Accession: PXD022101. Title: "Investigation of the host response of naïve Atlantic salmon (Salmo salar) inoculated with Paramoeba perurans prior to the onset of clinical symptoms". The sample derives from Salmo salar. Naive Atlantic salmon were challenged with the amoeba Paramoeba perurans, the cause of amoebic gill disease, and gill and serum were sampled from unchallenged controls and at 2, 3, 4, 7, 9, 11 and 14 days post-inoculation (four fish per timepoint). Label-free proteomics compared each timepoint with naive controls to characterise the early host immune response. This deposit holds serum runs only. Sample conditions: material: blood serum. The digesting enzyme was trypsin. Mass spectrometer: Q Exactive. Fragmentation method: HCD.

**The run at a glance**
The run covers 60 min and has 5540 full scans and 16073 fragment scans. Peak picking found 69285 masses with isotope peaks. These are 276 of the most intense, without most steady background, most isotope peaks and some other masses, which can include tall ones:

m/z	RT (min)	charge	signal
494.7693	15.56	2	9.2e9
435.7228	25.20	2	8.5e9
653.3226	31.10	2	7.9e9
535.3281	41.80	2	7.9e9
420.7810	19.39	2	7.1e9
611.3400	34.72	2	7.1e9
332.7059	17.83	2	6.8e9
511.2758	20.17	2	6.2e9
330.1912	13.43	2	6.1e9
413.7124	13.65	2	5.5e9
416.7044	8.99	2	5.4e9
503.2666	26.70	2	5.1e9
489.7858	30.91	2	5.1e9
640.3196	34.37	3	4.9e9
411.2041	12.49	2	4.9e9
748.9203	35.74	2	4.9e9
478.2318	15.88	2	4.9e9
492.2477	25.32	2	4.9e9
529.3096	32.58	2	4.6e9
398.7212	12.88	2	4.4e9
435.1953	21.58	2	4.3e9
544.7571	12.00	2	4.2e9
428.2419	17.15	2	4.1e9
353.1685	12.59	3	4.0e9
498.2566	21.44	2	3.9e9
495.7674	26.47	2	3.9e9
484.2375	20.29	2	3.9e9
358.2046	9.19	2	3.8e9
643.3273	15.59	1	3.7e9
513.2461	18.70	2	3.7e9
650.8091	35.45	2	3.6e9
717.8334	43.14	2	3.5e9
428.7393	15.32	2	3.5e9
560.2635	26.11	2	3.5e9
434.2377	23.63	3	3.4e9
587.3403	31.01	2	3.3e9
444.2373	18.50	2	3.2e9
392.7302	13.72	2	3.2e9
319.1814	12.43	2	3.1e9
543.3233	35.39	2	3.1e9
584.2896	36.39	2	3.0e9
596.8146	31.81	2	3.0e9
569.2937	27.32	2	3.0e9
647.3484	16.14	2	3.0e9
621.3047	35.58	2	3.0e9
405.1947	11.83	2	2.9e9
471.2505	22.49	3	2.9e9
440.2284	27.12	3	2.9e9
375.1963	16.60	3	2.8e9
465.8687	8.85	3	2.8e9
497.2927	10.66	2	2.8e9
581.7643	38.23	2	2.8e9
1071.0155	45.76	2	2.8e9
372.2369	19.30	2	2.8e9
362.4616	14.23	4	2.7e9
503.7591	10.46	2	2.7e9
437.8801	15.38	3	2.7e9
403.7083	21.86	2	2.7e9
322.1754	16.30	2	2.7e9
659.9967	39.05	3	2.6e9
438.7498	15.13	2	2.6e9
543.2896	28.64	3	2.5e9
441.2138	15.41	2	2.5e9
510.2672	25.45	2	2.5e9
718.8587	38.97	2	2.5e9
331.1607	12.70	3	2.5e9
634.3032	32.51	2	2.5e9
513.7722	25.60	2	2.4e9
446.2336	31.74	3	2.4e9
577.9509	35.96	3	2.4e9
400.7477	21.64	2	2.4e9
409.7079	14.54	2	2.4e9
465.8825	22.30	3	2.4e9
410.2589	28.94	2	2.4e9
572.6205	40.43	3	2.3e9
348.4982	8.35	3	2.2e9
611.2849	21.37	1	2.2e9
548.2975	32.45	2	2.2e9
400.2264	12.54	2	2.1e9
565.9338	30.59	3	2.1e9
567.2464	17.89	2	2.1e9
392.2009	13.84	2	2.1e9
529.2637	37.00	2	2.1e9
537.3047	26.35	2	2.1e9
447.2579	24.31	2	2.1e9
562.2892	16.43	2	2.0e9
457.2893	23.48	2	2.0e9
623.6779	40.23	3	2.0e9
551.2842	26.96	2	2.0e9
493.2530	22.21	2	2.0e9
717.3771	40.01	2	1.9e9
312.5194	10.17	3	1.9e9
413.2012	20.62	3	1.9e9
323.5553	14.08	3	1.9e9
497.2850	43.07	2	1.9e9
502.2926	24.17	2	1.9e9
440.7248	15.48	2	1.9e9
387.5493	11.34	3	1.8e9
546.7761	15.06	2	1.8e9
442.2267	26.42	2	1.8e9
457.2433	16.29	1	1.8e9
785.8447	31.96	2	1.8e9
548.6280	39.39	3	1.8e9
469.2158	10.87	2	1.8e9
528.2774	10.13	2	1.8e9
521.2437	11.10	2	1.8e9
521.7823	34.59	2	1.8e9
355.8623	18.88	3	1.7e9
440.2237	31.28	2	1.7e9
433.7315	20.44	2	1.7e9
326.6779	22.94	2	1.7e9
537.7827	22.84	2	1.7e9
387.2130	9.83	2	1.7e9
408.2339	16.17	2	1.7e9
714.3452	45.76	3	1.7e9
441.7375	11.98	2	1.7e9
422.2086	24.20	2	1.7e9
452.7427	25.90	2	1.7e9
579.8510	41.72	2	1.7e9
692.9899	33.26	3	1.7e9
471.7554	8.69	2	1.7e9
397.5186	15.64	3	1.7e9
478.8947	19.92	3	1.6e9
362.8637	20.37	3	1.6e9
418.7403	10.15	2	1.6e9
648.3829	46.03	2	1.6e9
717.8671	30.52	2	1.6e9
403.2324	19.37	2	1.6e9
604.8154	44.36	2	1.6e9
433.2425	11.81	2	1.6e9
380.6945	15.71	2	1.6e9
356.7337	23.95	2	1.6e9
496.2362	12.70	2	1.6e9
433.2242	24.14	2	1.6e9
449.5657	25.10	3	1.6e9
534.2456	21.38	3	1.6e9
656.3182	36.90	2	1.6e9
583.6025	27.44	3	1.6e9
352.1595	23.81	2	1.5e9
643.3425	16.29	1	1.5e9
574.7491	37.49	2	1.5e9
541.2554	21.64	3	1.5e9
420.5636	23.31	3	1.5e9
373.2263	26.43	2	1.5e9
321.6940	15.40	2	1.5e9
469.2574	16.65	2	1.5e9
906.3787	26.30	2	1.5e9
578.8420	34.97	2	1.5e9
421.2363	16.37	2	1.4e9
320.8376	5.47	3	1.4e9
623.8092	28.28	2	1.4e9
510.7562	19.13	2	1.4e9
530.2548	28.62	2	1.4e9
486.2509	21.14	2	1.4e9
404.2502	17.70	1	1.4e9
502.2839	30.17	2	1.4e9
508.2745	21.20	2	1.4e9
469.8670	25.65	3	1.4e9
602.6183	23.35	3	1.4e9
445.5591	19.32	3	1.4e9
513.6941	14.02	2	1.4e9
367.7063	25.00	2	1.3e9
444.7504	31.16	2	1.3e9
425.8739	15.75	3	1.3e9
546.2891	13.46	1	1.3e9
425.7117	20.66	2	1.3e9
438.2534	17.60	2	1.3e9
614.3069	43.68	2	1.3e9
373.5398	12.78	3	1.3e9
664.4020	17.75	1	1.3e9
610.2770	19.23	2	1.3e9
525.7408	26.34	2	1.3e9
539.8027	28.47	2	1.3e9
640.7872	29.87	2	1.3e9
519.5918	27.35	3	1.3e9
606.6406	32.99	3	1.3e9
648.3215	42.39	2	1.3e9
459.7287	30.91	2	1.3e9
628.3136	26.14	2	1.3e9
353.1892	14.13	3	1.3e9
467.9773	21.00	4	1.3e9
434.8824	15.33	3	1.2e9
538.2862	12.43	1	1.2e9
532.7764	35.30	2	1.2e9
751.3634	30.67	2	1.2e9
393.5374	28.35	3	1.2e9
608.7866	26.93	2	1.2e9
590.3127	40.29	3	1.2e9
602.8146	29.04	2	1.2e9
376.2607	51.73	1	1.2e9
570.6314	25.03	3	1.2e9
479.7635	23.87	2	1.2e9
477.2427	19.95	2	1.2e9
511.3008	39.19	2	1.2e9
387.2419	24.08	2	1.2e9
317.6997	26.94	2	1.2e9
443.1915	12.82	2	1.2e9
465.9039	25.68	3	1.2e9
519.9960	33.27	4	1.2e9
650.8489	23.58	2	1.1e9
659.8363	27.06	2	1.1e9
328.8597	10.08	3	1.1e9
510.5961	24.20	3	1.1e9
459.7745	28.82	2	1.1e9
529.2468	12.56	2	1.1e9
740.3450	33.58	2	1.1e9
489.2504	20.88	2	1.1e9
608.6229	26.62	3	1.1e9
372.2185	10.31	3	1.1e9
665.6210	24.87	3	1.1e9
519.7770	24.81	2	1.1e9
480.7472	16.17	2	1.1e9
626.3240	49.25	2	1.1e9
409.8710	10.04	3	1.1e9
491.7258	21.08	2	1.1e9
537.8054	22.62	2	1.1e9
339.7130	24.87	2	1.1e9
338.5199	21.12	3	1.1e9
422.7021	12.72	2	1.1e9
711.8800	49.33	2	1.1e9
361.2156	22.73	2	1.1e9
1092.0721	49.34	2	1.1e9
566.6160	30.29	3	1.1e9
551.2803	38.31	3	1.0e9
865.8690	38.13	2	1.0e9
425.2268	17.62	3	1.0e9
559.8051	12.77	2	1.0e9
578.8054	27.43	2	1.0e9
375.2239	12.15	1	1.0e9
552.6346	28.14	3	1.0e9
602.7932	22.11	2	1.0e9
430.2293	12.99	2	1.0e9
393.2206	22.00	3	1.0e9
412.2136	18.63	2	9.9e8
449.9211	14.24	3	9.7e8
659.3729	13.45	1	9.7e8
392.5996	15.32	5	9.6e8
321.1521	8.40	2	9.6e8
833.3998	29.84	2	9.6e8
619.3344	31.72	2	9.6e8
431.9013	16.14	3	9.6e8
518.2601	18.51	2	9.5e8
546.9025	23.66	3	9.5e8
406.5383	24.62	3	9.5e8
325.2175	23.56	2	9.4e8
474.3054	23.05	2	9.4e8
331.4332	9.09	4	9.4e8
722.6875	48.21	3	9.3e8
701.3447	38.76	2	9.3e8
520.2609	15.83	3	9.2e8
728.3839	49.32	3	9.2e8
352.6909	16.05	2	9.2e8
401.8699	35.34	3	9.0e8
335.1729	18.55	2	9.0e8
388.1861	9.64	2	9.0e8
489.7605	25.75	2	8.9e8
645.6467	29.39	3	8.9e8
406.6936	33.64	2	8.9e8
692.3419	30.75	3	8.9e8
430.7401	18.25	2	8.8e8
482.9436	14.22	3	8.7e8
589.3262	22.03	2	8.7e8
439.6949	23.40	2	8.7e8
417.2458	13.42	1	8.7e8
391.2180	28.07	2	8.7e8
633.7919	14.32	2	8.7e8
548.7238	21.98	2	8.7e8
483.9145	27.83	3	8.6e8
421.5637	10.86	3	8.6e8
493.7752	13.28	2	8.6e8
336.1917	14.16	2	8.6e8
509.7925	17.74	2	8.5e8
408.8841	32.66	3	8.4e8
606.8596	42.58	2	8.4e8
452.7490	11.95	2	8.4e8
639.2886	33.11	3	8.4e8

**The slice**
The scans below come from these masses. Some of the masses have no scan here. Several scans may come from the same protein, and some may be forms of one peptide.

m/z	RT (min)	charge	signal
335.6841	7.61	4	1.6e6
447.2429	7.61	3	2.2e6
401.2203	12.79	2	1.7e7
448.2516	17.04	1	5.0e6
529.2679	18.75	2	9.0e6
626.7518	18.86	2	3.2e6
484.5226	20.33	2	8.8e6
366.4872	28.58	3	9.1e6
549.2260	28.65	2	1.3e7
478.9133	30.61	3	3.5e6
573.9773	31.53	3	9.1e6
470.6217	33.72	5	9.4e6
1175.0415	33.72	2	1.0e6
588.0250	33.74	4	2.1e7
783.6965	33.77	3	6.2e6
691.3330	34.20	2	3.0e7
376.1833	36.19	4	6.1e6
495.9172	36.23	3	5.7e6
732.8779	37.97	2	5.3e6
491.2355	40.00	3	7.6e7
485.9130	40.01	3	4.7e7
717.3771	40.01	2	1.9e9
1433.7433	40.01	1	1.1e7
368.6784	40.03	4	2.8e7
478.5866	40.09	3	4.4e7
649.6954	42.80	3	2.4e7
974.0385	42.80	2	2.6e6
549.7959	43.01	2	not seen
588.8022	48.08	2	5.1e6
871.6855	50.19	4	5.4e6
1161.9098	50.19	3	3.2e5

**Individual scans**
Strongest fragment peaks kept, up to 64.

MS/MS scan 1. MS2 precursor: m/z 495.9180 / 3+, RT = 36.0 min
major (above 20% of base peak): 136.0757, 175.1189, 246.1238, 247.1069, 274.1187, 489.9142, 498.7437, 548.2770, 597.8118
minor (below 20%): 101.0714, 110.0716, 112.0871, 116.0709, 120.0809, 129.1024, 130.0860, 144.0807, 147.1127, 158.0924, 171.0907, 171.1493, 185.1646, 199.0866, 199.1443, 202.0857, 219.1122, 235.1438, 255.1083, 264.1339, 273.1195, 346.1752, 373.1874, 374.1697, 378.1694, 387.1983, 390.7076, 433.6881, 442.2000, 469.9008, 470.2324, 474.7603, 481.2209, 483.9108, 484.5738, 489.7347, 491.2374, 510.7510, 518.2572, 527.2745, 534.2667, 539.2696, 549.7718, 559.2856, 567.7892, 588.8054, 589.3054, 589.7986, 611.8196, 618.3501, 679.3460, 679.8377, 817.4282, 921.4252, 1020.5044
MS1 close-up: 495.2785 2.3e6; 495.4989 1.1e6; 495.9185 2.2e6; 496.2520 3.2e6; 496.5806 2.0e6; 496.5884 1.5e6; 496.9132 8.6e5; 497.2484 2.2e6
Proposed sequence: none found

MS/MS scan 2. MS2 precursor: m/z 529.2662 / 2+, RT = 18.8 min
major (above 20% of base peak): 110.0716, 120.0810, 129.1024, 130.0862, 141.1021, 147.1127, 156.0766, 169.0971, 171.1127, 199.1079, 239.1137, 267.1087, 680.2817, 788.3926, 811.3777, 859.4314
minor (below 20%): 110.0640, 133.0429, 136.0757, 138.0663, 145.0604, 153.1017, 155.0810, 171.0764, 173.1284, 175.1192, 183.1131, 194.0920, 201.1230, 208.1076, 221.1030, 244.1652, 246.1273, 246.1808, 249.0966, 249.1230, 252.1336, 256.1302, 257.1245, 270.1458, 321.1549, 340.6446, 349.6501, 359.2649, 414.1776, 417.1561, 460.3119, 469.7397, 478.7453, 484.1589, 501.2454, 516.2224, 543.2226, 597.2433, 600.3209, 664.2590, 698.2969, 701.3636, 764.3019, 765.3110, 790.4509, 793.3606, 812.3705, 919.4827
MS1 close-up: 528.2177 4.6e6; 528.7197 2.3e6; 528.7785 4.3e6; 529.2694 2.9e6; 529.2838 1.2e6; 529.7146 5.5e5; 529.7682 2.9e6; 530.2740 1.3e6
Proposed sequence: TPASTVYYR, probability 99%
Assigned peaks: 136.0757 is Y immonium, 171.1127 is a2, 175.1192 is y1, 199.1079 is b2, 252.1336 is b3-H2O, 256.1302 is internal PAS, 270.1458 is b3, 321.1549 is y2-NH3, 469.7397 is y8-H2O^2+, 478.7453 is y8^2+, 501.2454 is y3, 701.3636 is y5, 788.3926 is y6, 859.4314 is y7

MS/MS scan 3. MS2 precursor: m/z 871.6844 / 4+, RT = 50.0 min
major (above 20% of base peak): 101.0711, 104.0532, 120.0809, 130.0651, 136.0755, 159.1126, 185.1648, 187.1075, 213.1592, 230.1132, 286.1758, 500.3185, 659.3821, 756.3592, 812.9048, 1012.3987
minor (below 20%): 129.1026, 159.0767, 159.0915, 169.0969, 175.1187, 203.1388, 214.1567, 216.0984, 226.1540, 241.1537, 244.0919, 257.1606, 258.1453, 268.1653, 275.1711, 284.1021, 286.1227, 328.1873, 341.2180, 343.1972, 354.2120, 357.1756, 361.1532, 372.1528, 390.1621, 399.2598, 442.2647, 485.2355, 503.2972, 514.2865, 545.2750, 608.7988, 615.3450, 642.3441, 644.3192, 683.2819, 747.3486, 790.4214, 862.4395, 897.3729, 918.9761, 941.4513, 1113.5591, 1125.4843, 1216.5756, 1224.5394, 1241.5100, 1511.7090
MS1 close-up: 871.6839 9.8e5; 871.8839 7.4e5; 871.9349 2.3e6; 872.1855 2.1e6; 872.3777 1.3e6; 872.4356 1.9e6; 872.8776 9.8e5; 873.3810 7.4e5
Proposed sequence: SVVLDQANNFQAMTQLVIPEGDHFVDDPKQK, probability 99%
Assigned peaks: 101.0711 is Q immonium, 104.0532 is M immonium, 120.0809 is F immonium, 129.1026 is y1-H2O, 159.1126 is a2, 169.0969 is b2-H2O, 185.1648 is internal VL-CO, 187.1075 is b2, 213.1592 is internal VL, 216.0984 is internal DQ-CO, 226.1540 is internal PK, 230.1132 is internal TQ, 244.0919 is internal DQ, 257.1606 is y2-H2O, 258.1453 is y2-NH3, 268.1653 is b3-H2O, 275.1711 is y2, 286.1758 is b3, 328.1873 is internal VLD, 341.2180 is internal QLV, 343.1972 is internal TQL, 354.2120 is internal PKQ, 357.1756 is y6-NH3^2+, 361.1532 is internal MTQ, 399.2598 is b4, 442.2647 is internal TQLV, 500.3185 is y4, 514.2865 is b5, 615.3450 is y5, 642.3441 is b6, 683.2819 is internal PEGDHF, 747.3486 is y13-H2O^2+, 756.3592 is y13^2+, 812.9048 is y14^2+, 862.4395 is y15^2+, 918.9761 is y16^2+, 1113.5591 is y9, 1511.7090 is y13

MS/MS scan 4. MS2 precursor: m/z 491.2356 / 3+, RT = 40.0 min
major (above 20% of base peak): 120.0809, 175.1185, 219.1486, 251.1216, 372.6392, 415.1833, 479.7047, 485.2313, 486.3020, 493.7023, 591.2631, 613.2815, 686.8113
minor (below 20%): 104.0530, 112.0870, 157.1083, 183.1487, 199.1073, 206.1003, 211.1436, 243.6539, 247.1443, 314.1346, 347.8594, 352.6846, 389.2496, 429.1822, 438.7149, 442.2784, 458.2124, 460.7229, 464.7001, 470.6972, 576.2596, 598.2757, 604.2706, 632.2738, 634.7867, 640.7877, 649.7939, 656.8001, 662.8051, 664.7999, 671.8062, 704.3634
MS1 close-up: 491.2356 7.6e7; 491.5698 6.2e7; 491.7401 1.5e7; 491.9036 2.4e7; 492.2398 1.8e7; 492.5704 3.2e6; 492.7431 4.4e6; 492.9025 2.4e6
Proposed sequence: VFSMSPGLEPLTR, carrying a calcium ion in place of two protons (+37.947 Da) at an undetermined site, probability 90%
Assigned peaks: 104.0530 is M immonium, 112.0870 is R-NH3 immonium, 120.0809 is F immonium, 157.1083 is y1-H2O, 175.1185 is y1, 183.1487 is internal PL-CO, 211.1436 is internal PL, 219.1486 is a2, 243.6539 is y4^2+, 247.1443 is b2, 389.2496 is y3, 458.2124 is y12^3+, 460.7229 is y8^2+, 485.2313 is precursor-H2O^3+, 486.3020 is y4, 604.2706 is y11-H2O^2+, 613.2815 is y11^2+, 686.8113 is y12^2+

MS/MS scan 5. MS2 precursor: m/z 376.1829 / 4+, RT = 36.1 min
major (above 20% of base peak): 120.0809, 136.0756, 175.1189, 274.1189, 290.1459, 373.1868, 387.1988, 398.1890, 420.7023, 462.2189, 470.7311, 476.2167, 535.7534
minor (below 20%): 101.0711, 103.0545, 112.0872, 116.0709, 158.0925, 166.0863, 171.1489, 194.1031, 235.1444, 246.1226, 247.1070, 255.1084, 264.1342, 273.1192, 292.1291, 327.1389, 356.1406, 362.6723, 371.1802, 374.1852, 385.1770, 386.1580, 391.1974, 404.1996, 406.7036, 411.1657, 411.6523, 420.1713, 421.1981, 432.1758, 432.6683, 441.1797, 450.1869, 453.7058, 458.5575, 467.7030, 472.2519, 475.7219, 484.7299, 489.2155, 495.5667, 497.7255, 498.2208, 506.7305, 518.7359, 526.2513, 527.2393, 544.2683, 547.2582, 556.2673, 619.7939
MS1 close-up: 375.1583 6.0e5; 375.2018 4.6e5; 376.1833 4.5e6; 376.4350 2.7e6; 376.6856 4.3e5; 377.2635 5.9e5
Proposed sequence: not identified

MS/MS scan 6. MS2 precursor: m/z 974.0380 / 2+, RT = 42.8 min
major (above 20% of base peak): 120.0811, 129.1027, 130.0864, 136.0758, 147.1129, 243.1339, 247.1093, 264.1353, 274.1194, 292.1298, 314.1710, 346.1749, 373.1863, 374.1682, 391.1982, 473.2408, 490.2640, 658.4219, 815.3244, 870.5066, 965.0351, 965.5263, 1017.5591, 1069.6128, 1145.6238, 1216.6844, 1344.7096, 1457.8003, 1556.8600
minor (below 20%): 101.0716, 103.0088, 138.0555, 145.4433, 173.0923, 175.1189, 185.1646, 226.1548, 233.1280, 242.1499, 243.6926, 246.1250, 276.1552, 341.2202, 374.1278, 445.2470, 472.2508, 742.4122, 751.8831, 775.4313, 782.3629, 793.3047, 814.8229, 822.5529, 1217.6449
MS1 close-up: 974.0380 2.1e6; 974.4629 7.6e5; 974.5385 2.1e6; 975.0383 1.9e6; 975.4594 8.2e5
Proposed sequence: QYVVLQAQFPDRLLEK, probability 99%
Assigned peaks: 101.0716 is a1, 120.0811 is F immonium, 129.1027 is y1-H2O, 130.0864 is y1-NH3, 136.0758 is Y immonium, 147.1129 is y1, 242.1499 is internal LQ, 243.1339 is internal LE, 264.1353 is a2, 274.1194 is b2-H2O, 276.1552 is y2, 292.1298 is b2, 373.1863 is b3-H2O, 374.1682 is b3-NH3, 391.1982 is b3, 472.2508 is b4-H2O, 473.2408 is b4-NH3, 490.2640 is b4, 658.4219 is y5, 870.5066 is y7, 965.0351 is precursor-H2O^2+, 965.5263 is precursor-NH3^2+, 1017.5591 is y8, 1145.6238 is y9, 1216.6844 is y10, 1344.7096 is y11, 1457.8003 is y12, 1556.8600 is y13

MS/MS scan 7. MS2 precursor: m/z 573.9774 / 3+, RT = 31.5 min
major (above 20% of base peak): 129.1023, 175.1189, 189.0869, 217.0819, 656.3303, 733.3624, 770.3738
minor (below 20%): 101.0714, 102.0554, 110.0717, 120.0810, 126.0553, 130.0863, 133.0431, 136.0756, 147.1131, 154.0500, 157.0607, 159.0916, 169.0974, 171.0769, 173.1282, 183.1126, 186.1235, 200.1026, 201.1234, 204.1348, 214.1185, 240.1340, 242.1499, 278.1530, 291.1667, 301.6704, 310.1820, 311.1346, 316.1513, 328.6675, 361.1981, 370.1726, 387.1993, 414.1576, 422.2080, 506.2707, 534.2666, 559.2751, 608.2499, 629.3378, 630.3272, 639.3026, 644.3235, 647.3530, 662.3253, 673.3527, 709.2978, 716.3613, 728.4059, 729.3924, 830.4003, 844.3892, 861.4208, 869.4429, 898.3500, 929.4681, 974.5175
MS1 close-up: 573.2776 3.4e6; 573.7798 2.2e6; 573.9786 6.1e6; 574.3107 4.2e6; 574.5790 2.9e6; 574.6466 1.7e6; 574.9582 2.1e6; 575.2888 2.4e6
Proposed sequence: QKQYVVLQAQFPDR, probability 99%
Assigned peaks: 101.0714 is a1, 120.0810 is b2-H2O^2+, 136.0756 is Y immonium, 175.1189 is y1, 240.1340 is b2-NH3, 370.1726 is y3-NH3, 387.1993 is y3, 422.2080 is y7-H2O^2+, 534.2666 is y4, 629.3378 is b5-H2O, 630.3272 is b5-NH3, 647.3530 is b5, 662.3253 is y5, 728.4059 is b6-H2O, 729.3924 is b6-NH3, 733.3624 is y6, 844.3892 is y7-NH3, 861.4208 is y7

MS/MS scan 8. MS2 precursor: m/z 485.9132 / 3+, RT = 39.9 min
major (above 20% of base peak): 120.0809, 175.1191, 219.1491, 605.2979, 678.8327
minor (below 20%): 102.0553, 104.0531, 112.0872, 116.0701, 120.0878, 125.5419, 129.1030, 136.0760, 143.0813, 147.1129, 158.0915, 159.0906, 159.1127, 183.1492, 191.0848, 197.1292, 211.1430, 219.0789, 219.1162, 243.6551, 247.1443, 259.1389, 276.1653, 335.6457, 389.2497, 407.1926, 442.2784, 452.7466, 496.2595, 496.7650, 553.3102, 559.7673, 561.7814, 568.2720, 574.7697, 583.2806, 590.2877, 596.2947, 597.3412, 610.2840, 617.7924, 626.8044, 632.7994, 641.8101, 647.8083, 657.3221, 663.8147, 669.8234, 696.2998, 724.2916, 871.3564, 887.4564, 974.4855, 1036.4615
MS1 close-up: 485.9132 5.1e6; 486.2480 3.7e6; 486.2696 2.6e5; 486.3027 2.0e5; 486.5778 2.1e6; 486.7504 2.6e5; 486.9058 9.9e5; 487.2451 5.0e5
Compared with scan 4, the neutral mass is about 15.97 Da lighter. The peaks in common include that scan's b2, y1, y3 and y4^2+. Moved by the same mass, divided by the ion's charge: scan 4's y8^2+ to 452.7466, y11^2+ to 605.2979, y12^2+ to 678.8327.
Proposed sequence: VFSMSPGLEPLTR, carrying a sodium ion in place of a proton (+21.982 Da) at an undetermined site, probability 90%
Assigned peaks: 104.0531 is M immonium, 112.0872 is R-NH3 immonium, 120.0809 is F immonium, 158.0915 is y1-NH3, 175.1191 is y1, 183.1492 is internal PL-CO, 191.0848 is internal SM-CO, 211.1430 is internal PL, 219.0789 is internal SM, 219.1491 is a2, 243.6551 is y4^2+, 247.1443 is b2, 259.1389 is y2-NH3, 276.1653 is y2, 389.2497 is y3, 452.7466 is y8^2+, 496.2595 is y9^2+, 496.7650 is y9^2+ 13C, 561.7814 is y10^2+, 596.2947 is y11-H2O^2+, 605.2979 is y11^2+, 669.8234 is y12-H2O^2+, 678.8327 is y12^2+, 887.4564 is y8-NH3, 974.4855 is y9-NH3

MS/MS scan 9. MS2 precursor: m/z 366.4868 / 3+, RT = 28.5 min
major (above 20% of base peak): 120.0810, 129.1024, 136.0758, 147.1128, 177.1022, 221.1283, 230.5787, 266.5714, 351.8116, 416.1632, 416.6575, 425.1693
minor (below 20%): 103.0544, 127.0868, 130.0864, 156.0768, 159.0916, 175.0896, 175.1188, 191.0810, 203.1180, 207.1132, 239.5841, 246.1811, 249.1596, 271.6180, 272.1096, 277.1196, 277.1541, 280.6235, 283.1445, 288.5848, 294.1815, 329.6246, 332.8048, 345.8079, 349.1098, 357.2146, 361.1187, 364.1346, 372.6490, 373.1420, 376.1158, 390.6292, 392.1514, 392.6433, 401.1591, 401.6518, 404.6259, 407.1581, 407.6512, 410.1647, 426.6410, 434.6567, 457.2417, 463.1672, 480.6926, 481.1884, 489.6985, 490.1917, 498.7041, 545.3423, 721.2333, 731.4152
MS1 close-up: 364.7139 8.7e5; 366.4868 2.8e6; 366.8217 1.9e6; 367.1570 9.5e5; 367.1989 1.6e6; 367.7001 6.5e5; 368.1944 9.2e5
Proposed sequence: TFSSDFEVK with a calcium ion in place of two protons (+37.947 Da) (unlocalised), probability 90%
Assigned peaks: 120.0810 is F immonium, 129.1024 is y1-H2O, 130.0864 is y1-NH3, 147.1128 is y1, 221.1283 is a2, 246.1811 is y2, 277.1196 is internal FE, 329.6246 is y5-NH3^2+, 332.8048 is y8^3+, 357.2146 is y3-H2O, 372.6490 is y6-H2O^2+, 373.1420 is y6-NH3^2+, 416.1632 is y7-H2O^2+, 416.6575 is y7-NH3^2+, 425.1693 is y7^2+, 489.6985 is y8-H2O^2+, 490.1917 is y8-NH3^2+, 498.7041 is y8^2+

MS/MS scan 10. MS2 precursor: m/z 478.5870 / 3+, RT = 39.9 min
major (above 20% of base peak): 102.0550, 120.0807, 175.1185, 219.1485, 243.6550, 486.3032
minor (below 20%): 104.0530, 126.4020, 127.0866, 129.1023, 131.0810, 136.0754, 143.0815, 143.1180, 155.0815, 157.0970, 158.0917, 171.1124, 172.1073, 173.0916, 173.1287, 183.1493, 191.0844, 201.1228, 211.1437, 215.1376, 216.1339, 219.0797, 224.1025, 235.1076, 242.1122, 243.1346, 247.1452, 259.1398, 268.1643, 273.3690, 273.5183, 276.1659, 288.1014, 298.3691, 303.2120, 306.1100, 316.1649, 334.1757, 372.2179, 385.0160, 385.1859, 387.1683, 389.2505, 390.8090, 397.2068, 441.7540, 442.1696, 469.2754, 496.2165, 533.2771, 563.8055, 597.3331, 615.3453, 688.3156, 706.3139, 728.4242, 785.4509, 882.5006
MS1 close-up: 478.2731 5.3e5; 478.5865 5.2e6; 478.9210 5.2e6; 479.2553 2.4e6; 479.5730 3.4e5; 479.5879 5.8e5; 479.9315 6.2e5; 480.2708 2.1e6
Compared with scan 8, the neutral mass is about 21.98 Da lighter. The peaks in common include scan 8's b2, y1, y2, y3 and y4^2+. Shifted by that mass, divided by the ion's charge: that scan's y8^2+ to 441.7540.
Proposed sequence: VFSMSPGLEPLTR, probability 99%
Assigned peaks: 102.0550 is E immonium, 104.0530 is M immonium, 120.0807 is F immonium, 127.0866 is internal PG-CO, 143.1180 is internal GL-CO, 155.0815 is internal PG, 158.0917 is y1-NH3, 171.1124 is internal GL, 175.1185 is y1, 183.1493 is internal PL-CO, 191.0844 is internal SM-CO, 211.1437 is internal PL, 215.1376 is internal LT, 219.0797 is internal SM, 219.1485 is a2, 224.1025 is internal SPG-H2O, 235.1076 is internal FS, 242.1122 is internal SPG, 243.1346 is internal LE, 243.6550 is y4^2+, 247.1452 is b2, 259.1398 is y2-NH3, 268.1643 is internal PGL, 276.1659 is y2, 288.1014 is internal SMS-H2O, 306.1100 is internal SMS, 316.1649 is b3-H2O, 334.1757 is b3, 389.2505 is y3, 397.2068 is internal PGLE, 441.7540 is y8^2+, 469.2754 is y4-NH3, 486.3032 is y4, 597.3331 is y5-H2O, 615.3453 is y5, 688.3156 is b7-H2O, 728.4242 is y6, 785.4509 is y7, 882.5006 is y8

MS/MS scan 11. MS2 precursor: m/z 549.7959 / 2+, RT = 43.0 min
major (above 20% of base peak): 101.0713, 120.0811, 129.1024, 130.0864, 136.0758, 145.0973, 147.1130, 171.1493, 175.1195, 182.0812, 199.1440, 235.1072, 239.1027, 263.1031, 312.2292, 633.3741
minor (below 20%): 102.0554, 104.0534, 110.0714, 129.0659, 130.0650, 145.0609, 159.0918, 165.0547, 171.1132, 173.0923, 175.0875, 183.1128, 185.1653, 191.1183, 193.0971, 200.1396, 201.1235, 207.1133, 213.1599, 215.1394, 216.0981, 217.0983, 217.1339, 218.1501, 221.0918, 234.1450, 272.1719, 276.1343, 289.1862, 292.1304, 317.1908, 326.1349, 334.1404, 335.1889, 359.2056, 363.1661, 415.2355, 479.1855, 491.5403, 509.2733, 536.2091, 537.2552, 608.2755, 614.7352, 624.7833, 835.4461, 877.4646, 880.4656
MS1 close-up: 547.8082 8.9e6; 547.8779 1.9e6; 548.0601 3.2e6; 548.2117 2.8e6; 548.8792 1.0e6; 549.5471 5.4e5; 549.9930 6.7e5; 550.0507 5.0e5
Proposed sequence: VVLVSFQSGY, probability 99%
Assigned peaks: 101.0713 is Q immonium, 120.0811 is F immonium, 136.0758 is Y immonium, 171.1493 is a2, 182.0812 is y1, 199.1440 is b2, 221.0918 is y2-H2O, 239.1027 is y2, 312.2292 is b3, 326.1349 is y3, 363.1661 is internal SFQ

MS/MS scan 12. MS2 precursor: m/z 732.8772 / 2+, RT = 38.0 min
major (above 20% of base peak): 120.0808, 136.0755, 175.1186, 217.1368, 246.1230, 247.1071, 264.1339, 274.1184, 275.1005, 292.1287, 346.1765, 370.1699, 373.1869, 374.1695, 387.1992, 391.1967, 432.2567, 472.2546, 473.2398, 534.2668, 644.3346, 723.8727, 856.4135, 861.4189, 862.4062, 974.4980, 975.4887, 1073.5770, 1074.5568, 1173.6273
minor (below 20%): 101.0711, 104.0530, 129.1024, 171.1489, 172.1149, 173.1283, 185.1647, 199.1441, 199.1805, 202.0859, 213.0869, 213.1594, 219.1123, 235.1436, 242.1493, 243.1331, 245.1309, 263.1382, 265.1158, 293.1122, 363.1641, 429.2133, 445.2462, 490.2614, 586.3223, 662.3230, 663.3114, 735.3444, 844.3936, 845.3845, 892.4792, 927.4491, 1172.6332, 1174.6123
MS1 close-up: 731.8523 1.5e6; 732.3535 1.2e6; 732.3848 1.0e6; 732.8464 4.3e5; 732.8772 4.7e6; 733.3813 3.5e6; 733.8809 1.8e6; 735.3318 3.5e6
Compared with scan 7, this peptide measures about 255.17 Da lighter. The peaks in common include scan 7's y1, y3 and y4.
Proposed sequence: QYVVLQAQ[Deamidated]FPDR, probability 65%; alternatively QYVVLQ[Deamidated]AQFPDR, probability 30%
The fragments leave the site open.
Assigned peaks (first sequence): 101.0711 is a1, 120.0808 is F immonium, 136.0755 is Y immonium, 171.1489 is internal VV-CO, 175.1186 is y1, 185.1647 is internal VL-CO, 199.1441 is internal VV, 213.0869 is internal PD, 213.1594 is internal VL, 235.1436 is internal YV-CO, 242.1493 is internal LQ, 263.1382 is internal YV, 264.1339 is a2, 274.1184 is b2-H2O, 275.1005 is b2-NH3, 292.1287 is b2, 370.1699 is y3-NH3, 373.1869 is b3-H2O, 374.1695 is b3-NH3, 387.1992 is y3, 391.1967 is b3, 472.2546 is b4-H2O, 473.2398 is b4-NH3, 490.2614 is b4, 534.2668 is y4, 586.3223 is b5-NH3, 663.3114 is y5, 723.8727 is precursor-H2O^2+, 844.3936 is y7-H2O, 845.3845 is y7-NH3, 862.4062 is y7, 975.4887 is y8, 1074.5568 is y9, 1173.6273 is y10

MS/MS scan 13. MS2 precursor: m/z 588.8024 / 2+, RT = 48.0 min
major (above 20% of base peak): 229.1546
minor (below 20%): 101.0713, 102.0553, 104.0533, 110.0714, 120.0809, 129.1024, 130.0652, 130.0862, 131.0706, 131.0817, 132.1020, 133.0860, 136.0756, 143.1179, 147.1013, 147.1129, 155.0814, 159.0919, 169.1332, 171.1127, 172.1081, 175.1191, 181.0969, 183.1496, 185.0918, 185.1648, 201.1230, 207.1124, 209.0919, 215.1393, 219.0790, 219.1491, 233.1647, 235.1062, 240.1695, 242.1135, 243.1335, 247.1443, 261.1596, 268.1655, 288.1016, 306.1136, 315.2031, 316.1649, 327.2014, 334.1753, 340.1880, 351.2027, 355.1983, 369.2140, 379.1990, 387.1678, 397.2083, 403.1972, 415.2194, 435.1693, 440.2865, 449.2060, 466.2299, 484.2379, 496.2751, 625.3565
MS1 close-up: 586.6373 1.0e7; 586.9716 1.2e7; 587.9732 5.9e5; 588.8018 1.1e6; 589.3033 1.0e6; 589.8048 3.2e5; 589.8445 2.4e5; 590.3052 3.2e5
Against scan 10, this peptide measures about 257.15 Da lighter. Shared peaks include that scan's b2 and b3. Shifted by that mass: scan 10's y3 to 132.1020 (y1 here), y4 to 229.1546 (y2 here), y8 to 625.3565 (y6 here).
Proposed sequence: VFSMSPGLEPL, probability 98%
Assigned peaks: 102.0553 is E immonium, 104.0533 is M immonium, 120.0809 is F immonium, 132.1020 is y1, 143.1179 is internal GL-CO, 155.0814 is internal PG, 171.1127 is internal GL, 185.0918 is internal SP, 207.1124 is internal FS-CO, 215.1393 is internal LE-CO, 219.0790 is internal SM, 219.1491 is a2, 229.1546 is y2, 235.1062 is internal FS, 242.1135 is internal SPG, 243.1335 is internal LE, 247.1443 is b2, 268.1655 is internal PGL, 288.1016 is internal SMS-H2O, 306.1136 is internal SMS, 316.1649 is b3-H2O, 334.1753 is b3, 340.1880 is y3-H2O, 355.1983 is internal SPGL, 397.2083 is internal PGLE, 625.3565 is y6

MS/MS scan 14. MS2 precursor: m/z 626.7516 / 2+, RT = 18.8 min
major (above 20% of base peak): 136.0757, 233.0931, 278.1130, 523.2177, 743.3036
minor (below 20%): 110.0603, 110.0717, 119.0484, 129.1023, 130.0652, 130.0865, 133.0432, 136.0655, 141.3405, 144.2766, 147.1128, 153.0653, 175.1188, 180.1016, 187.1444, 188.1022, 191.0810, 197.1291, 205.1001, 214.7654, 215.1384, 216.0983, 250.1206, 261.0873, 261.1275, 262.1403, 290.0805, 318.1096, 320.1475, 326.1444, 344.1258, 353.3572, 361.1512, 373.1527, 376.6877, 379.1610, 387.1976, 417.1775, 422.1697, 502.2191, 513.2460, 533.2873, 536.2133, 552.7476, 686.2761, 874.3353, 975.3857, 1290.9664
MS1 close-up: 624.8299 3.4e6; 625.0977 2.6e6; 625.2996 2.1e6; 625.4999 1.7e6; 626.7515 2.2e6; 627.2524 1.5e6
Proposed sequence: YNTMGYTC[Carbamidomethyl]DK, probability 99%
Assigned peaks: 129.1023 is y1-H2O, 130.0865 is y1-NH3, 133.0432 is C(cam) immonium, 136.0757 is Y immonium, 147.1128 is y1, 188.1022 is internal NT-CO, 205.1001 is internal TM-CO, 216.0983 is internal NT, 233.0931 is internal TM, 250.1206 is a2, 261.0873 is b2-NH3, 262.1403 is y2, 278.1130 is b2, 361.1512 is b3-H2O, 379.1610 is b3, 422.1697 is y3, 523.2177 is y4, 536.2133 is y9-H2O^2+, 686.2761 is y5, 743.3036 is y6, 874.3353 is y7, 975.3857 is y8

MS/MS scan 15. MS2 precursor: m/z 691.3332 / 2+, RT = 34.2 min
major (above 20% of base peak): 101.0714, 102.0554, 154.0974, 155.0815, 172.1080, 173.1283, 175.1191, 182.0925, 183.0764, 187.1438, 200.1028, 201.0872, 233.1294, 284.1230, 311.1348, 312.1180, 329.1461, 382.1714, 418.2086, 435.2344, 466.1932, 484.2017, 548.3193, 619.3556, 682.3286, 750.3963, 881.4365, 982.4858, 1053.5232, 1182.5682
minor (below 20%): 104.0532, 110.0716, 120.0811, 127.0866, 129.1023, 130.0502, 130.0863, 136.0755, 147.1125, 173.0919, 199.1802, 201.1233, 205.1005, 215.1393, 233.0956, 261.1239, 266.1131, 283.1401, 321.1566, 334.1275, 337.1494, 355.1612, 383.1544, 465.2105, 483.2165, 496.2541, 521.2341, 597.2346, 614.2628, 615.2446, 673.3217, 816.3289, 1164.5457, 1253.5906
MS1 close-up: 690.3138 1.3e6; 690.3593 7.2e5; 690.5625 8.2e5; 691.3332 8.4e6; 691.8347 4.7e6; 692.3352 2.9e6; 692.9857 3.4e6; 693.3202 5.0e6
Proposed sequence: QAEATMMALPYR, probability 99%
Assigned peaks: 101.0714 is a1, 102.0554 is E immonium, 104.0532 is M immonium, 136.0755 is Y immonium, 155.0815 is internal AT-H2O, 172.1080 is a2, 173.0919 is internal AT, 175.1191 is y1, 182.0925 is b2-H2O, 183.0764 is b2-NH3, 200.1028 is b2, 201.0872 is internal AE, 205.1005 is internal TM-CO, 233.0956 is internal TM, 233.1294 is internal PY-CO, 261.1239 is internal PY, 311.1348 is b3-H2O, 312.1180 is b3-NH3, 321.1566 is y2-NH3, 329.1461 is b3, 334.1275 is internal MMA, 382.1714 is b4-H2O, 383.1544 is b4-NH3, 418.2086 is y3-NH3, 435.2344 is y3, 483.2165 is b5-H2O, 484.2017 is b5-NH3, 548.3193 is y4, 614.2628 is b6-H2O, 615.2446 is b6-NH3, 619.3556 is y5, 682.3286 is precursor-H2O^2+, 750.3963 is y6, 881.4365 is y7, 982.4858 is y8, 1053.5232 is y9, 1164.5457 is y10-H2O, 1182.5682 is y10, 1253.5906 is y11

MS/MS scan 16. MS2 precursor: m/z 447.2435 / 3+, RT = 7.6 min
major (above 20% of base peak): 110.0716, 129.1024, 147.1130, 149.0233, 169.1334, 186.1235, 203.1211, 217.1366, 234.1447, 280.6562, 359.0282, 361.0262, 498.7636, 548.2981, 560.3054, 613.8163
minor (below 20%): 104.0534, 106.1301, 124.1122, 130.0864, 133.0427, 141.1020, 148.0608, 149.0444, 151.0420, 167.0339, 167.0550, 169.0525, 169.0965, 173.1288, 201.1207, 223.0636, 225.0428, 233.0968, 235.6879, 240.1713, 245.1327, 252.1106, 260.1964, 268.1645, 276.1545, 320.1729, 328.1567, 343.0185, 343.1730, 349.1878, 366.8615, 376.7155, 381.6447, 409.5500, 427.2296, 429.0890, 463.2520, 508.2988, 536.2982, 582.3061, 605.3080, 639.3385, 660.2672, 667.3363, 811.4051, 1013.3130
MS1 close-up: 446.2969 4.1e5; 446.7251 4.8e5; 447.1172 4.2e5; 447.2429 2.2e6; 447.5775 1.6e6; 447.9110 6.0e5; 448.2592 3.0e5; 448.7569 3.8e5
Proposed sequence: IMVK[Carbamidomethyl]NHPTQSK, probability 90%
Assigned peaks: 104.0534 is M immonium, 110.0716 is H immonium, 129.1024 is y1-H2O, 130.0864 is y1-NH3, 147.1130 is y1, 217.1366 is a2, 234.1447 is y2, 245.1327 is b2, 280.6562 is y5^2+, 349.1878 is y6^2+, 409.5500 is y10^3+, 463.2520 is y4, 498.7636 is y8^2+, 536.2982 is internal VK[Carbamidomethyl]NH, 548.2981 is y9^2+, 560.3054 is y5, 605.3080 is y10-NH3^2+, 613.8163 is y10^2+, 811.4051 is y7

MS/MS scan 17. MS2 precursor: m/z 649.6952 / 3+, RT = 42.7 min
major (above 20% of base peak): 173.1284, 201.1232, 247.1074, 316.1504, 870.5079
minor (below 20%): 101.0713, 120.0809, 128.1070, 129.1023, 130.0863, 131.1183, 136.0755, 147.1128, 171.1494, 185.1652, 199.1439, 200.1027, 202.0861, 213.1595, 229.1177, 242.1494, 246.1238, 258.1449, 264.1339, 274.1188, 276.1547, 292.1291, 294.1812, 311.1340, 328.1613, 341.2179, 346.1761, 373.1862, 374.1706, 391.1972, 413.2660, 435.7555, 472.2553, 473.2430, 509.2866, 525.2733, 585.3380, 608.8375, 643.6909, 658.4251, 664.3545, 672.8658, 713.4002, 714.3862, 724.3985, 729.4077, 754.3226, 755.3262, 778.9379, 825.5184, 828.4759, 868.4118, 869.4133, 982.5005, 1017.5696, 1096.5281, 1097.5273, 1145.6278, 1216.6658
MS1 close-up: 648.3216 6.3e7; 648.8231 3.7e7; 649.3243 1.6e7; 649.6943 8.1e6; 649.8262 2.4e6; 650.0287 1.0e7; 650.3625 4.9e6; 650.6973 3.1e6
The same neutral mass as scan 6, in a different charge state and at about the same time. Shared peaks include scan 6's b3, y1, y2, y5, y7, y8, y9 and y10.
Proposed sequence: QYVVLQAQFPDRLLEK, probability 99%
Assigned peaks: 101.0713 is a1, 120.0809 is F immonium, 129.1023 is y1-H2O, 130.0863 is y1-NH3, 136.0755 is Y immonium, 147.1128 is y1, 171.1494 is internal VV-CO, 185.1652 is internal VL-CO, 199.1439 is internal VV, 200.1027 is internal QA, 213.1595 is internal VL, 242.1494 is internal LQ, 258.1449 is y2-H2O, 264.1339 is a2, 274.1188 is b2-H2O, 276.1547 is y2, 292.1291 is b2, 328.1613 is internal QAQ, 341.2179 is internal VLQ, 373.1862 is b3-H2O, 374.1706 is b3-NH3, 391.1972 is b3, 435.7555 is y7^2+, 472.2553 is b4-H2O, 473.2430 is b4-NH3, 509.2866 is y8^2+, 585.3380 is b5-H2O, 608.8375 is y10^2+, 643.6909 is precursor-H2O^3+, 658.4251 is y5, 664.3545 is y11-NH3^2+, 672.8658 is y11^2+, 713.4002 is b6-H2O, 714.3862 is b6-NH3, 724.3985 is internal PDRLLE, 729.4077 is y12^2+, 778.9379 is y13^2+, 828.4759 is y14^2+, 870.5079 is y7, 1017.5696 is y8, 1145.6278 is y9, 1216.6658 is y10

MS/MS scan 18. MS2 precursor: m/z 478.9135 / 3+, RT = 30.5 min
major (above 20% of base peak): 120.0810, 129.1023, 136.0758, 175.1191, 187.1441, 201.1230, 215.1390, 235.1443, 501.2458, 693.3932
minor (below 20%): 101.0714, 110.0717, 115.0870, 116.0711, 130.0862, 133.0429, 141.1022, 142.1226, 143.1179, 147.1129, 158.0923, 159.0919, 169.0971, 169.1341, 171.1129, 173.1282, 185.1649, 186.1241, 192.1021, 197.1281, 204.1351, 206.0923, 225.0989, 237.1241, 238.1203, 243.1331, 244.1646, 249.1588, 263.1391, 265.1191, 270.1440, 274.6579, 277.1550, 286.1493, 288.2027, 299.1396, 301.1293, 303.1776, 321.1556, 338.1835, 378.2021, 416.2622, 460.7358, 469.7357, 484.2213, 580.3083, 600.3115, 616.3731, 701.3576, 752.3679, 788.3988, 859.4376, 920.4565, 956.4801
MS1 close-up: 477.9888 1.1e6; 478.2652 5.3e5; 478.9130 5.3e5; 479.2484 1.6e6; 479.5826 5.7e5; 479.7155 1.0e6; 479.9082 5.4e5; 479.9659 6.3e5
Compared with scan 2, the neutral mass is about 377.20 Da heavier. Recurring here: that scan's y1, y3, y5, y6 and y7.
Proposed sequence: TIYTPASTVYYR, probability 99%
Assigned peaks: 136.0758 is Y immonium, 141.1022 is internal PA-CO, 158.0923 is y1-NH3, 169.0971 is internal PA, 173.1282 is internal TV-CO, 175.1191 is y1, 187.1441 is a2, 197.1281 is b2-H2O, 201.1230 is internal TV, 215.1390 is b2, 235.1443 is internal VY-CO, 237.1241 is internal YT-CO, 249.1588 is internal IY-CO, 263.1391 is internal VY, 265.1191 is internal YT, 270.1440 is internal TPA, 277.1550 is internal IY, 321.1556 is y2-NH3, 338.1835 is y2, 378.2021 is b3, 469.7357 is y8-H2O^2+, 484.2213 is y3-NH3, 501.2458 is y3, 600.3115 is y4, 701.3576 is y5, 788.3988 is y6, 859.4376 is y7, 956.4801 is y8

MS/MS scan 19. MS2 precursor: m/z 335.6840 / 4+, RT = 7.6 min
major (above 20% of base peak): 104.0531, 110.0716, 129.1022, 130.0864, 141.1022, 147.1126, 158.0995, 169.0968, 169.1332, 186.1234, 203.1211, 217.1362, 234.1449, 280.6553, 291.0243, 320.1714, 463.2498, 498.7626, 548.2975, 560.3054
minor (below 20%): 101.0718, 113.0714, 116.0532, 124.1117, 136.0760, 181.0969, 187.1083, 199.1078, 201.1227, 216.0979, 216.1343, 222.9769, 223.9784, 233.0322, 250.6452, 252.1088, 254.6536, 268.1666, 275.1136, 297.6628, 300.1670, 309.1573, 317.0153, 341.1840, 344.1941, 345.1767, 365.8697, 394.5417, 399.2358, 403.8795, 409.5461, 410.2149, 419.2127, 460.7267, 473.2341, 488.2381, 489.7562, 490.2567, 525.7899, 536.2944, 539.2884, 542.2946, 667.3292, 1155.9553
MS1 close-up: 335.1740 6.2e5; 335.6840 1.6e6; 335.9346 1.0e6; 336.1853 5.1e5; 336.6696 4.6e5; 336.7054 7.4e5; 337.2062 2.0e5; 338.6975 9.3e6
Proposed sequence: IMVK[Carbamidomethyl]NHPTQSK, probability 40%; alternatively IMVKNH[Carbamidomethyl]PTQSK, probability 30%; alternatively [Carbamidomethyl]-IMVKNHPTQSK, probability 5%
The fragments leave the site open.
Assigned peaks (first sequence): 101.0718 is Q immonium, 104.0531 is M immonium, 110.0716 is H immonium, 129.1022 is y1-H2O, 130.0864 is y1-NH3, 147.1126 is y1, 181.0969 is internal PT-H2O, 199.1078 is internal PT, 216.0979 is internal QS, 216.1343 is y2-H2O, 217.1362 is a2, 234.1449 is y2, 252.1088 is internal NH, 280.6553 is y5^2+, 300.1670 is internal K[Carbamidomethyl]N, 344.1941 is b3, 345.1767 is y3-NH3, 365.8697 is y9^3+, 399.2358 is internal VK[Carbamidomethyl]N, 409.5461 is y10^3+, 463.2498 is y4, 489.7562 is b8^2+, 490.2567 is y8-NH3^2+, 498.7626 is y8^2+, 536.2944 is internal VK[Carbamidomethyl]NH, 539.2884 is y9-H2O^2+, 542.2946 is y5-H2O, 548.2975 is y9^2+, 560.3054 is y5

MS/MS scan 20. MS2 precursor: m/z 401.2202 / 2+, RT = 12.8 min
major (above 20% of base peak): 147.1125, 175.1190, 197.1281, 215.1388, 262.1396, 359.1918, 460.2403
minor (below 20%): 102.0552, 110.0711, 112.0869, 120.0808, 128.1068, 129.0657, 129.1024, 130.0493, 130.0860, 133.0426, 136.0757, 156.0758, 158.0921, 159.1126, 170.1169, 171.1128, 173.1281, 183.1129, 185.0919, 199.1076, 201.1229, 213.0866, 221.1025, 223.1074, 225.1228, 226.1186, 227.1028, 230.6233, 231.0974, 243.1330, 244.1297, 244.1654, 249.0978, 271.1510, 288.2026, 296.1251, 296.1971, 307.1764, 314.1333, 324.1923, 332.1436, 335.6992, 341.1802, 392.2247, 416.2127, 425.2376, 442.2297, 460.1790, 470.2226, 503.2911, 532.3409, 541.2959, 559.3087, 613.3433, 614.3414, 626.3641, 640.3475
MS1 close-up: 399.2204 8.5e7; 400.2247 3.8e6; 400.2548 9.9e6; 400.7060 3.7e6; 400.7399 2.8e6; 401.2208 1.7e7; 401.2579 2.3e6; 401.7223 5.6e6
Proposed sequence: EIVTPDK, probability 99%
Assigned peaks: 102.0552 is a1, 129.1024 is y1-H2O, 130.0860 is y1-NH3, 147.1125 is y1, 171.1128 is internal TP-CO, 173.1281 is internal VT-CO, 183.1129 is internal VT-H2O, 185.0919 is internal PD-CO, 199.1076 is internal TP, 201.1229 is internal VT, 213.0866 is internal PD, 215.1388 is a2, 225.1228 is b2-H2O, 230.6233 is y4^2+, 243.1330 is b2, 244.1297 is y2-H2O, 262.1396 is y2, 271.1510 is y5-H2O^2+, 296.1251 is internal TPD-H2O, 314.1333 is internal TPD, 324.1923 is b3-H2O, 341.1802 is y3-H2O, 359.1918 is y3, 425.2376 is b4-H2O, 442.2297 is y4-H2O, 460.2403 is y4, 541.2959 is y5-H2O, 559.3087 is y5

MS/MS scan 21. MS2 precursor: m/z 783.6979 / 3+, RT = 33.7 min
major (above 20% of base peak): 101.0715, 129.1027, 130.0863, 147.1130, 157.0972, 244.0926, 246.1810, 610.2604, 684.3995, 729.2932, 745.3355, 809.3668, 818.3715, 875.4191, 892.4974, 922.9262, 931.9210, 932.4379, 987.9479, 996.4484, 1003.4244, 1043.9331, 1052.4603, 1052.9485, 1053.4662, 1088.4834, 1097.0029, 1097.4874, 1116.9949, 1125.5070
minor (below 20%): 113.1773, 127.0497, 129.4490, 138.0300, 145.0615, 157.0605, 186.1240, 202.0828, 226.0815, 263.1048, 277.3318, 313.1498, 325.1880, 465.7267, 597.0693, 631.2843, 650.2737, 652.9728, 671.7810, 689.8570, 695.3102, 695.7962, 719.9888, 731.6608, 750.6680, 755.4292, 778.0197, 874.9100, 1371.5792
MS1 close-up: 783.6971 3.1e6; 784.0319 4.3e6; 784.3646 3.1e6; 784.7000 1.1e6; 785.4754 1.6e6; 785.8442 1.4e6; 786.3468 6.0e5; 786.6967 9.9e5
Proposed sequence: VGSNENIFVESQDHAGGPLNVK and a calcium ion in place of two protons (+37.947 Da), position not fixed by the fragments, probability 90%
Assigned peaks: 101.0715 is Q immonium, 127.0497 is internal GS-H2O, 129.1027 is a2, 130.0863 is y1-NH3, 145.0615 is internal GS, 147.1130 is y1, 157.0972 is b2, 202.0828 is internal SN, 226.0815 is internal NE-H2O, 244.0926 is internal NE, 246.1810 is y2, 325.1880 is internal PLN, 684.3995 is y7, 695.3102 is y13^2+, 731.6608 is y20^3+, 750.6680 is y21^3+, 755.4292 is y8, 778.0197 is precursor-NH3^3+, 809.3668 is y15-H2O^2+, 818.3715 is y15^2+, 874.9100 is y16^2+, 875.4191 is y16^2+ 13C, 892.4974 is y9, 922.9262 is y17-H2O^2+, 931.9210 is y17^2+, 987.9479 is y18-NH3^2+, 996.4484 is y18^2+, 1043.9331 is b20-NH3^2+, 1052.4603 is b20^2+, 1053.4662 is y19^2+, 1088.4834 is y20-NH3^2+, 1097.0029 is y20^2+, 1116.9949 is y21-NH3^2+, 1125.5070 is y21^2+, 1371.5792 is y13-H2O

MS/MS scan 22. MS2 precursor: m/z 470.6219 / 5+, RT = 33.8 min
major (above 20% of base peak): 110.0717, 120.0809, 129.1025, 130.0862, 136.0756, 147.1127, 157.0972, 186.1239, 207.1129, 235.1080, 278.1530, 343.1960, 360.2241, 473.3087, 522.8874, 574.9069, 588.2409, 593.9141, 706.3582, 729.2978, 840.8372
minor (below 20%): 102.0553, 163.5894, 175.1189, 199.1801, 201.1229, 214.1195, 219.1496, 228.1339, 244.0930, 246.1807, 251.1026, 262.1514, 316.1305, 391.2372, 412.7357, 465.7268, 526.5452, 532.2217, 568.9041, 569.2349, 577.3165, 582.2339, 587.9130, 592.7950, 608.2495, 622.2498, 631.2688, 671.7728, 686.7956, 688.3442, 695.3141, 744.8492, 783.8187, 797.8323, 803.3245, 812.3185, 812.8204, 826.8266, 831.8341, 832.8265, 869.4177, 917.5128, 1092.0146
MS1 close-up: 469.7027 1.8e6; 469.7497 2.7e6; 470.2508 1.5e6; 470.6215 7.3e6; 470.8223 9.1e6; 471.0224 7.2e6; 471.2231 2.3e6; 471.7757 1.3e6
Proposed sequence: VGSNENIFVESQDHAGGPLNVK and a calcium ion in place of two protons (+37.947 Da), position not fixed by the fragments, probability 40%
Assigned peaks: 102.0553 is E immonium, 110.0717 is H immonium, 120.0809 is F immonium, 129.1025 is a2, 130.0862 is y1-NH3, 147.1127 is y1, 157.0972 is b2, 246.1807 is y2, 343.1960 is y3-NH3, 360.2241 is y3, 473.3087 is y4, 686.7956 is y13-NH3^2+, 695.3141 is y13^2+, 744.8492 is y14^2+, 797.8323 is b14^2+

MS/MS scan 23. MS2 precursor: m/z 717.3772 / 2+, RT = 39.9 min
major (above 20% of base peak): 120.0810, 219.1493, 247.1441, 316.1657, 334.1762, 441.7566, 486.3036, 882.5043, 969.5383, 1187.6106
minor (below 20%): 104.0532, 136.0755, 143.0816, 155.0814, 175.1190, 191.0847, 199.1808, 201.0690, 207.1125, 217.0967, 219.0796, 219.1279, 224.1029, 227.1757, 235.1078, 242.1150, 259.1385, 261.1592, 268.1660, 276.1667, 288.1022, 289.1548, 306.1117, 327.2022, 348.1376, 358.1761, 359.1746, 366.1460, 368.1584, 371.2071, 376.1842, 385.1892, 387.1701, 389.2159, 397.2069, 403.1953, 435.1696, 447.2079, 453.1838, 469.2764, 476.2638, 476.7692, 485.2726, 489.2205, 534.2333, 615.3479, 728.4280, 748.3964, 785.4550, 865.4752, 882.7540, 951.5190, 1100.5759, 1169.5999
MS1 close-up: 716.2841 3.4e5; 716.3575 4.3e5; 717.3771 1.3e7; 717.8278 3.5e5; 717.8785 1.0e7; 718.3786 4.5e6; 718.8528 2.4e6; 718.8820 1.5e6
Same neutral mass as scan 10, at another charge and at about the same time. The peaks in common include that scan's y1, y2, y4, y5, y6, y7, y8 and y8^2+.
Proposed sequence: VFSMSPGLEPLTR, probability 99%
Assigned peaks: 104.0532 is M immonium, 120.0810 is F immonium, 155.0814 is internal PG, 175.1190 is y1, 191.0847 is internal SM-CO, 201.0690 is internal SM-H2O, 207.1125 is internal FS-CO, 217.0967 is internal FS-H2O, 219.0796 is internal SM, 219.1493 is a2, 224.1029 is internal SPG-H2O, 235.1078 is internal FS, 242.1150 is internal SPG, 247.1441 is b2, 259.1385 is y2-NH3, 268.1660 is internal PGL, 276.1667 is y2, 288.1022 is internal SMS-H2O, 306.1117 is internal SMS, 316.1657 is b3-H2O, 334.1762 is b3, 348.1376 is internal FSM-H2O, 366.1460 is internal FSM, 397.2069 is internal PGLE, 441.7566 is y8^2+, 447.2079 is b4-H2O, 453.1838 is internal FSMS, 469.2764 is y4-NH3, 476.2638 is y9-H2O^2+, 476.7692 is y9-H2O^2+ 13C, 485.2726 is y9^2+, 486.3036 is y4, 534.2333 is b5-H2O, 615.3479 is y5, 728.4280 is y6, 785.4550 is y7, 865.4752 is y8-NH3, 882.5043 is y8, 951.5190 is y9-H2O, 969.5383 is y9, 1100.5759 is y10, 1169.5999 is y11-H2O, 1187.6106 is y11

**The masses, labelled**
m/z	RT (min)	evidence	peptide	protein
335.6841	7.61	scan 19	IMVK[Carbamidomethyl]NHPTQSK (only a guess)	Complement C3 (A0A1S3QRL5), if the peptide is right
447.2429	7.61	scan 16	IMVK[Carbamidomethyl]NHPTQSK	Complement C3 (A0A1S3QRL5)
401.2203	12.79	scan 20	EIVTPDK	a variant or close relative of Complement C3 (A0A1S3QRL5)
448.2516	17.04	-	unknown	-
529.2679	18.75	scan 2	TPASTVYYR	Complement C3 (A0A1S3QRL5)
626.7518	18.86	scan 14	YNTMGYTC[Carbamidomethyl]DK	a variant or close relative of Complement C3 (A0A1S3QRL5)
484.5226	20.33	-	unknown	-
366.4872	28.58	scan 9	TFSSDFEVK and a calcium ion in place of two protons (+37.947 Da), position not fixed by the fragments	Complement C3 (A0A1S3QRL5)
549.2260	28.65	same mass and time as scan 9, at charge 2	TFSSDFEVK, carrying a calcium ion in place of two protons (+37.947 Da) at an undetermined site	Complement C3 (A0A1S3QRL5)
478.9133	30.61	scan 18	TIYTPASTVYYR	Complement C3 (A0A1S3QRL5)
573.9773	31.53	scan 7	QKQYVVLQAQFPDR	Complement C3 (A0A1S3QRL5)
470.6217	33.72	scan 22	VGSNENIFVESQDHAGGPLNVK with a calcium ion in place of two protons (+37.947 Da); the site is not settled (only a guess)	Complement C3 (A0A1S3QRL5), if the peptide is right
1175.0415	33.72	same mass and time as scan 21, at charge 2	VGSNENIFVESQDHAGGPLNVK, carrying a calcium ion in place of two protons (+37.947 Da) at an undetermined site	Complement C3 (A0A1S3QRL5)
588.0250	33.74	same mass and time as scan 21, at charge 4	VGSNENIFVESQDHAGGPLNVK, carrying a calcium ion in place of two protons (+37.947 Da) at an undetermined site	Complement C3 (A0A1S3QRL5)
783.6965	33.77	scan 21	VGSNENIFVESQDHAGGPLNVK and a calcium ion in place of two protons (+37.947 Da), position not fixed by the fragments	Complement C3 (A0A1S3QRL5)
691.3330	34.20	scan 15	QAEATMMALPYR	a variant or close relative of Complement C3 (A0A1S3QRL5)
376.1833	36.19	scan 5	unknown	-
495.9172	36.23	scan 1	unknown	-
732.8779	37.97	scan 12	QYVVLQAQ[Deamidated]FPDR (site uncertain)	Complement C3 (A0A1S3QRL5)
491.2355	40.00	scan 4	VFSMSPGLEPLTR and a calcium ion in place of two protons (+37.947 Da), position not fixed by the fragments	Complement C3 (A0A1S3QRL5)
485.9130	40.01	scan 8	VFSMSPGLEPLTR with a sodium ion in place of a proton (+21.982 Da) (unlocalised)	Complement C3 (A0A1S3QRL5)
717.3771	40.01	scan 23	VFSMSPGLEPLTR	Complement C3 (A0A1S3QRL5)
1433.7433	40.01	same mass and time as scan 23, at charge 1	VFSMSPGLEPLTR	Complement C3 (A0A1S3QRL5)
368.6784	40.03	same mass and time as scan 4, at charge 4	VFSMSPGLEPLTR and a calcium ion in place of two protons (+37.947 Da), position not fixed by the fragments	Complement C3 (A0A1S3QRL5)
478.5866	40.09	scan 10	VFSMSPGLEPLTR	Complement C3 (A0A1S3QRL5)
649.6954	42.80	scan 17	QYVVLQAQFPDRLLEK	Complement C3 (A0A1S3QRL5)
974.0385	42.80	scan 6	QYVVLQAQFPDRLLEK	Complement C3 (A0A1S3QRL5)
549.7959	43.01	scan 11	VVLVSFQSGY	Complement C3 (A0A1S3QRL5)
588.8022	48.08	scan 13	VFSMSPGLEPL	Complement C3 (A0A1S3QRL5)
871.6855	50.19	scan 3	SVVLDQANNFQAMTQLVIPEGDHFVDDPKQK	Complement C3 (A0A1S3QRL5)
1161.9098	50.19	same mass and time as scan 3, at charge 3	SVVLDQANNFQAMTQLVIPEGDHFVDDPKQK	Complement C3 (A0A1S3QRL5)

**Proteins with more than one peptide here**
- Scans 2, 3, 4, 6, 7, 8, 9, 10, 11, 12, 13, 14, 15, 16, 17, 18, 20, 21 and 23: 15 peptides of Complement C3 (LOC106595495, A0A1S3QRL5) or of its close relatives. Scans 19 and 22 may belong here too.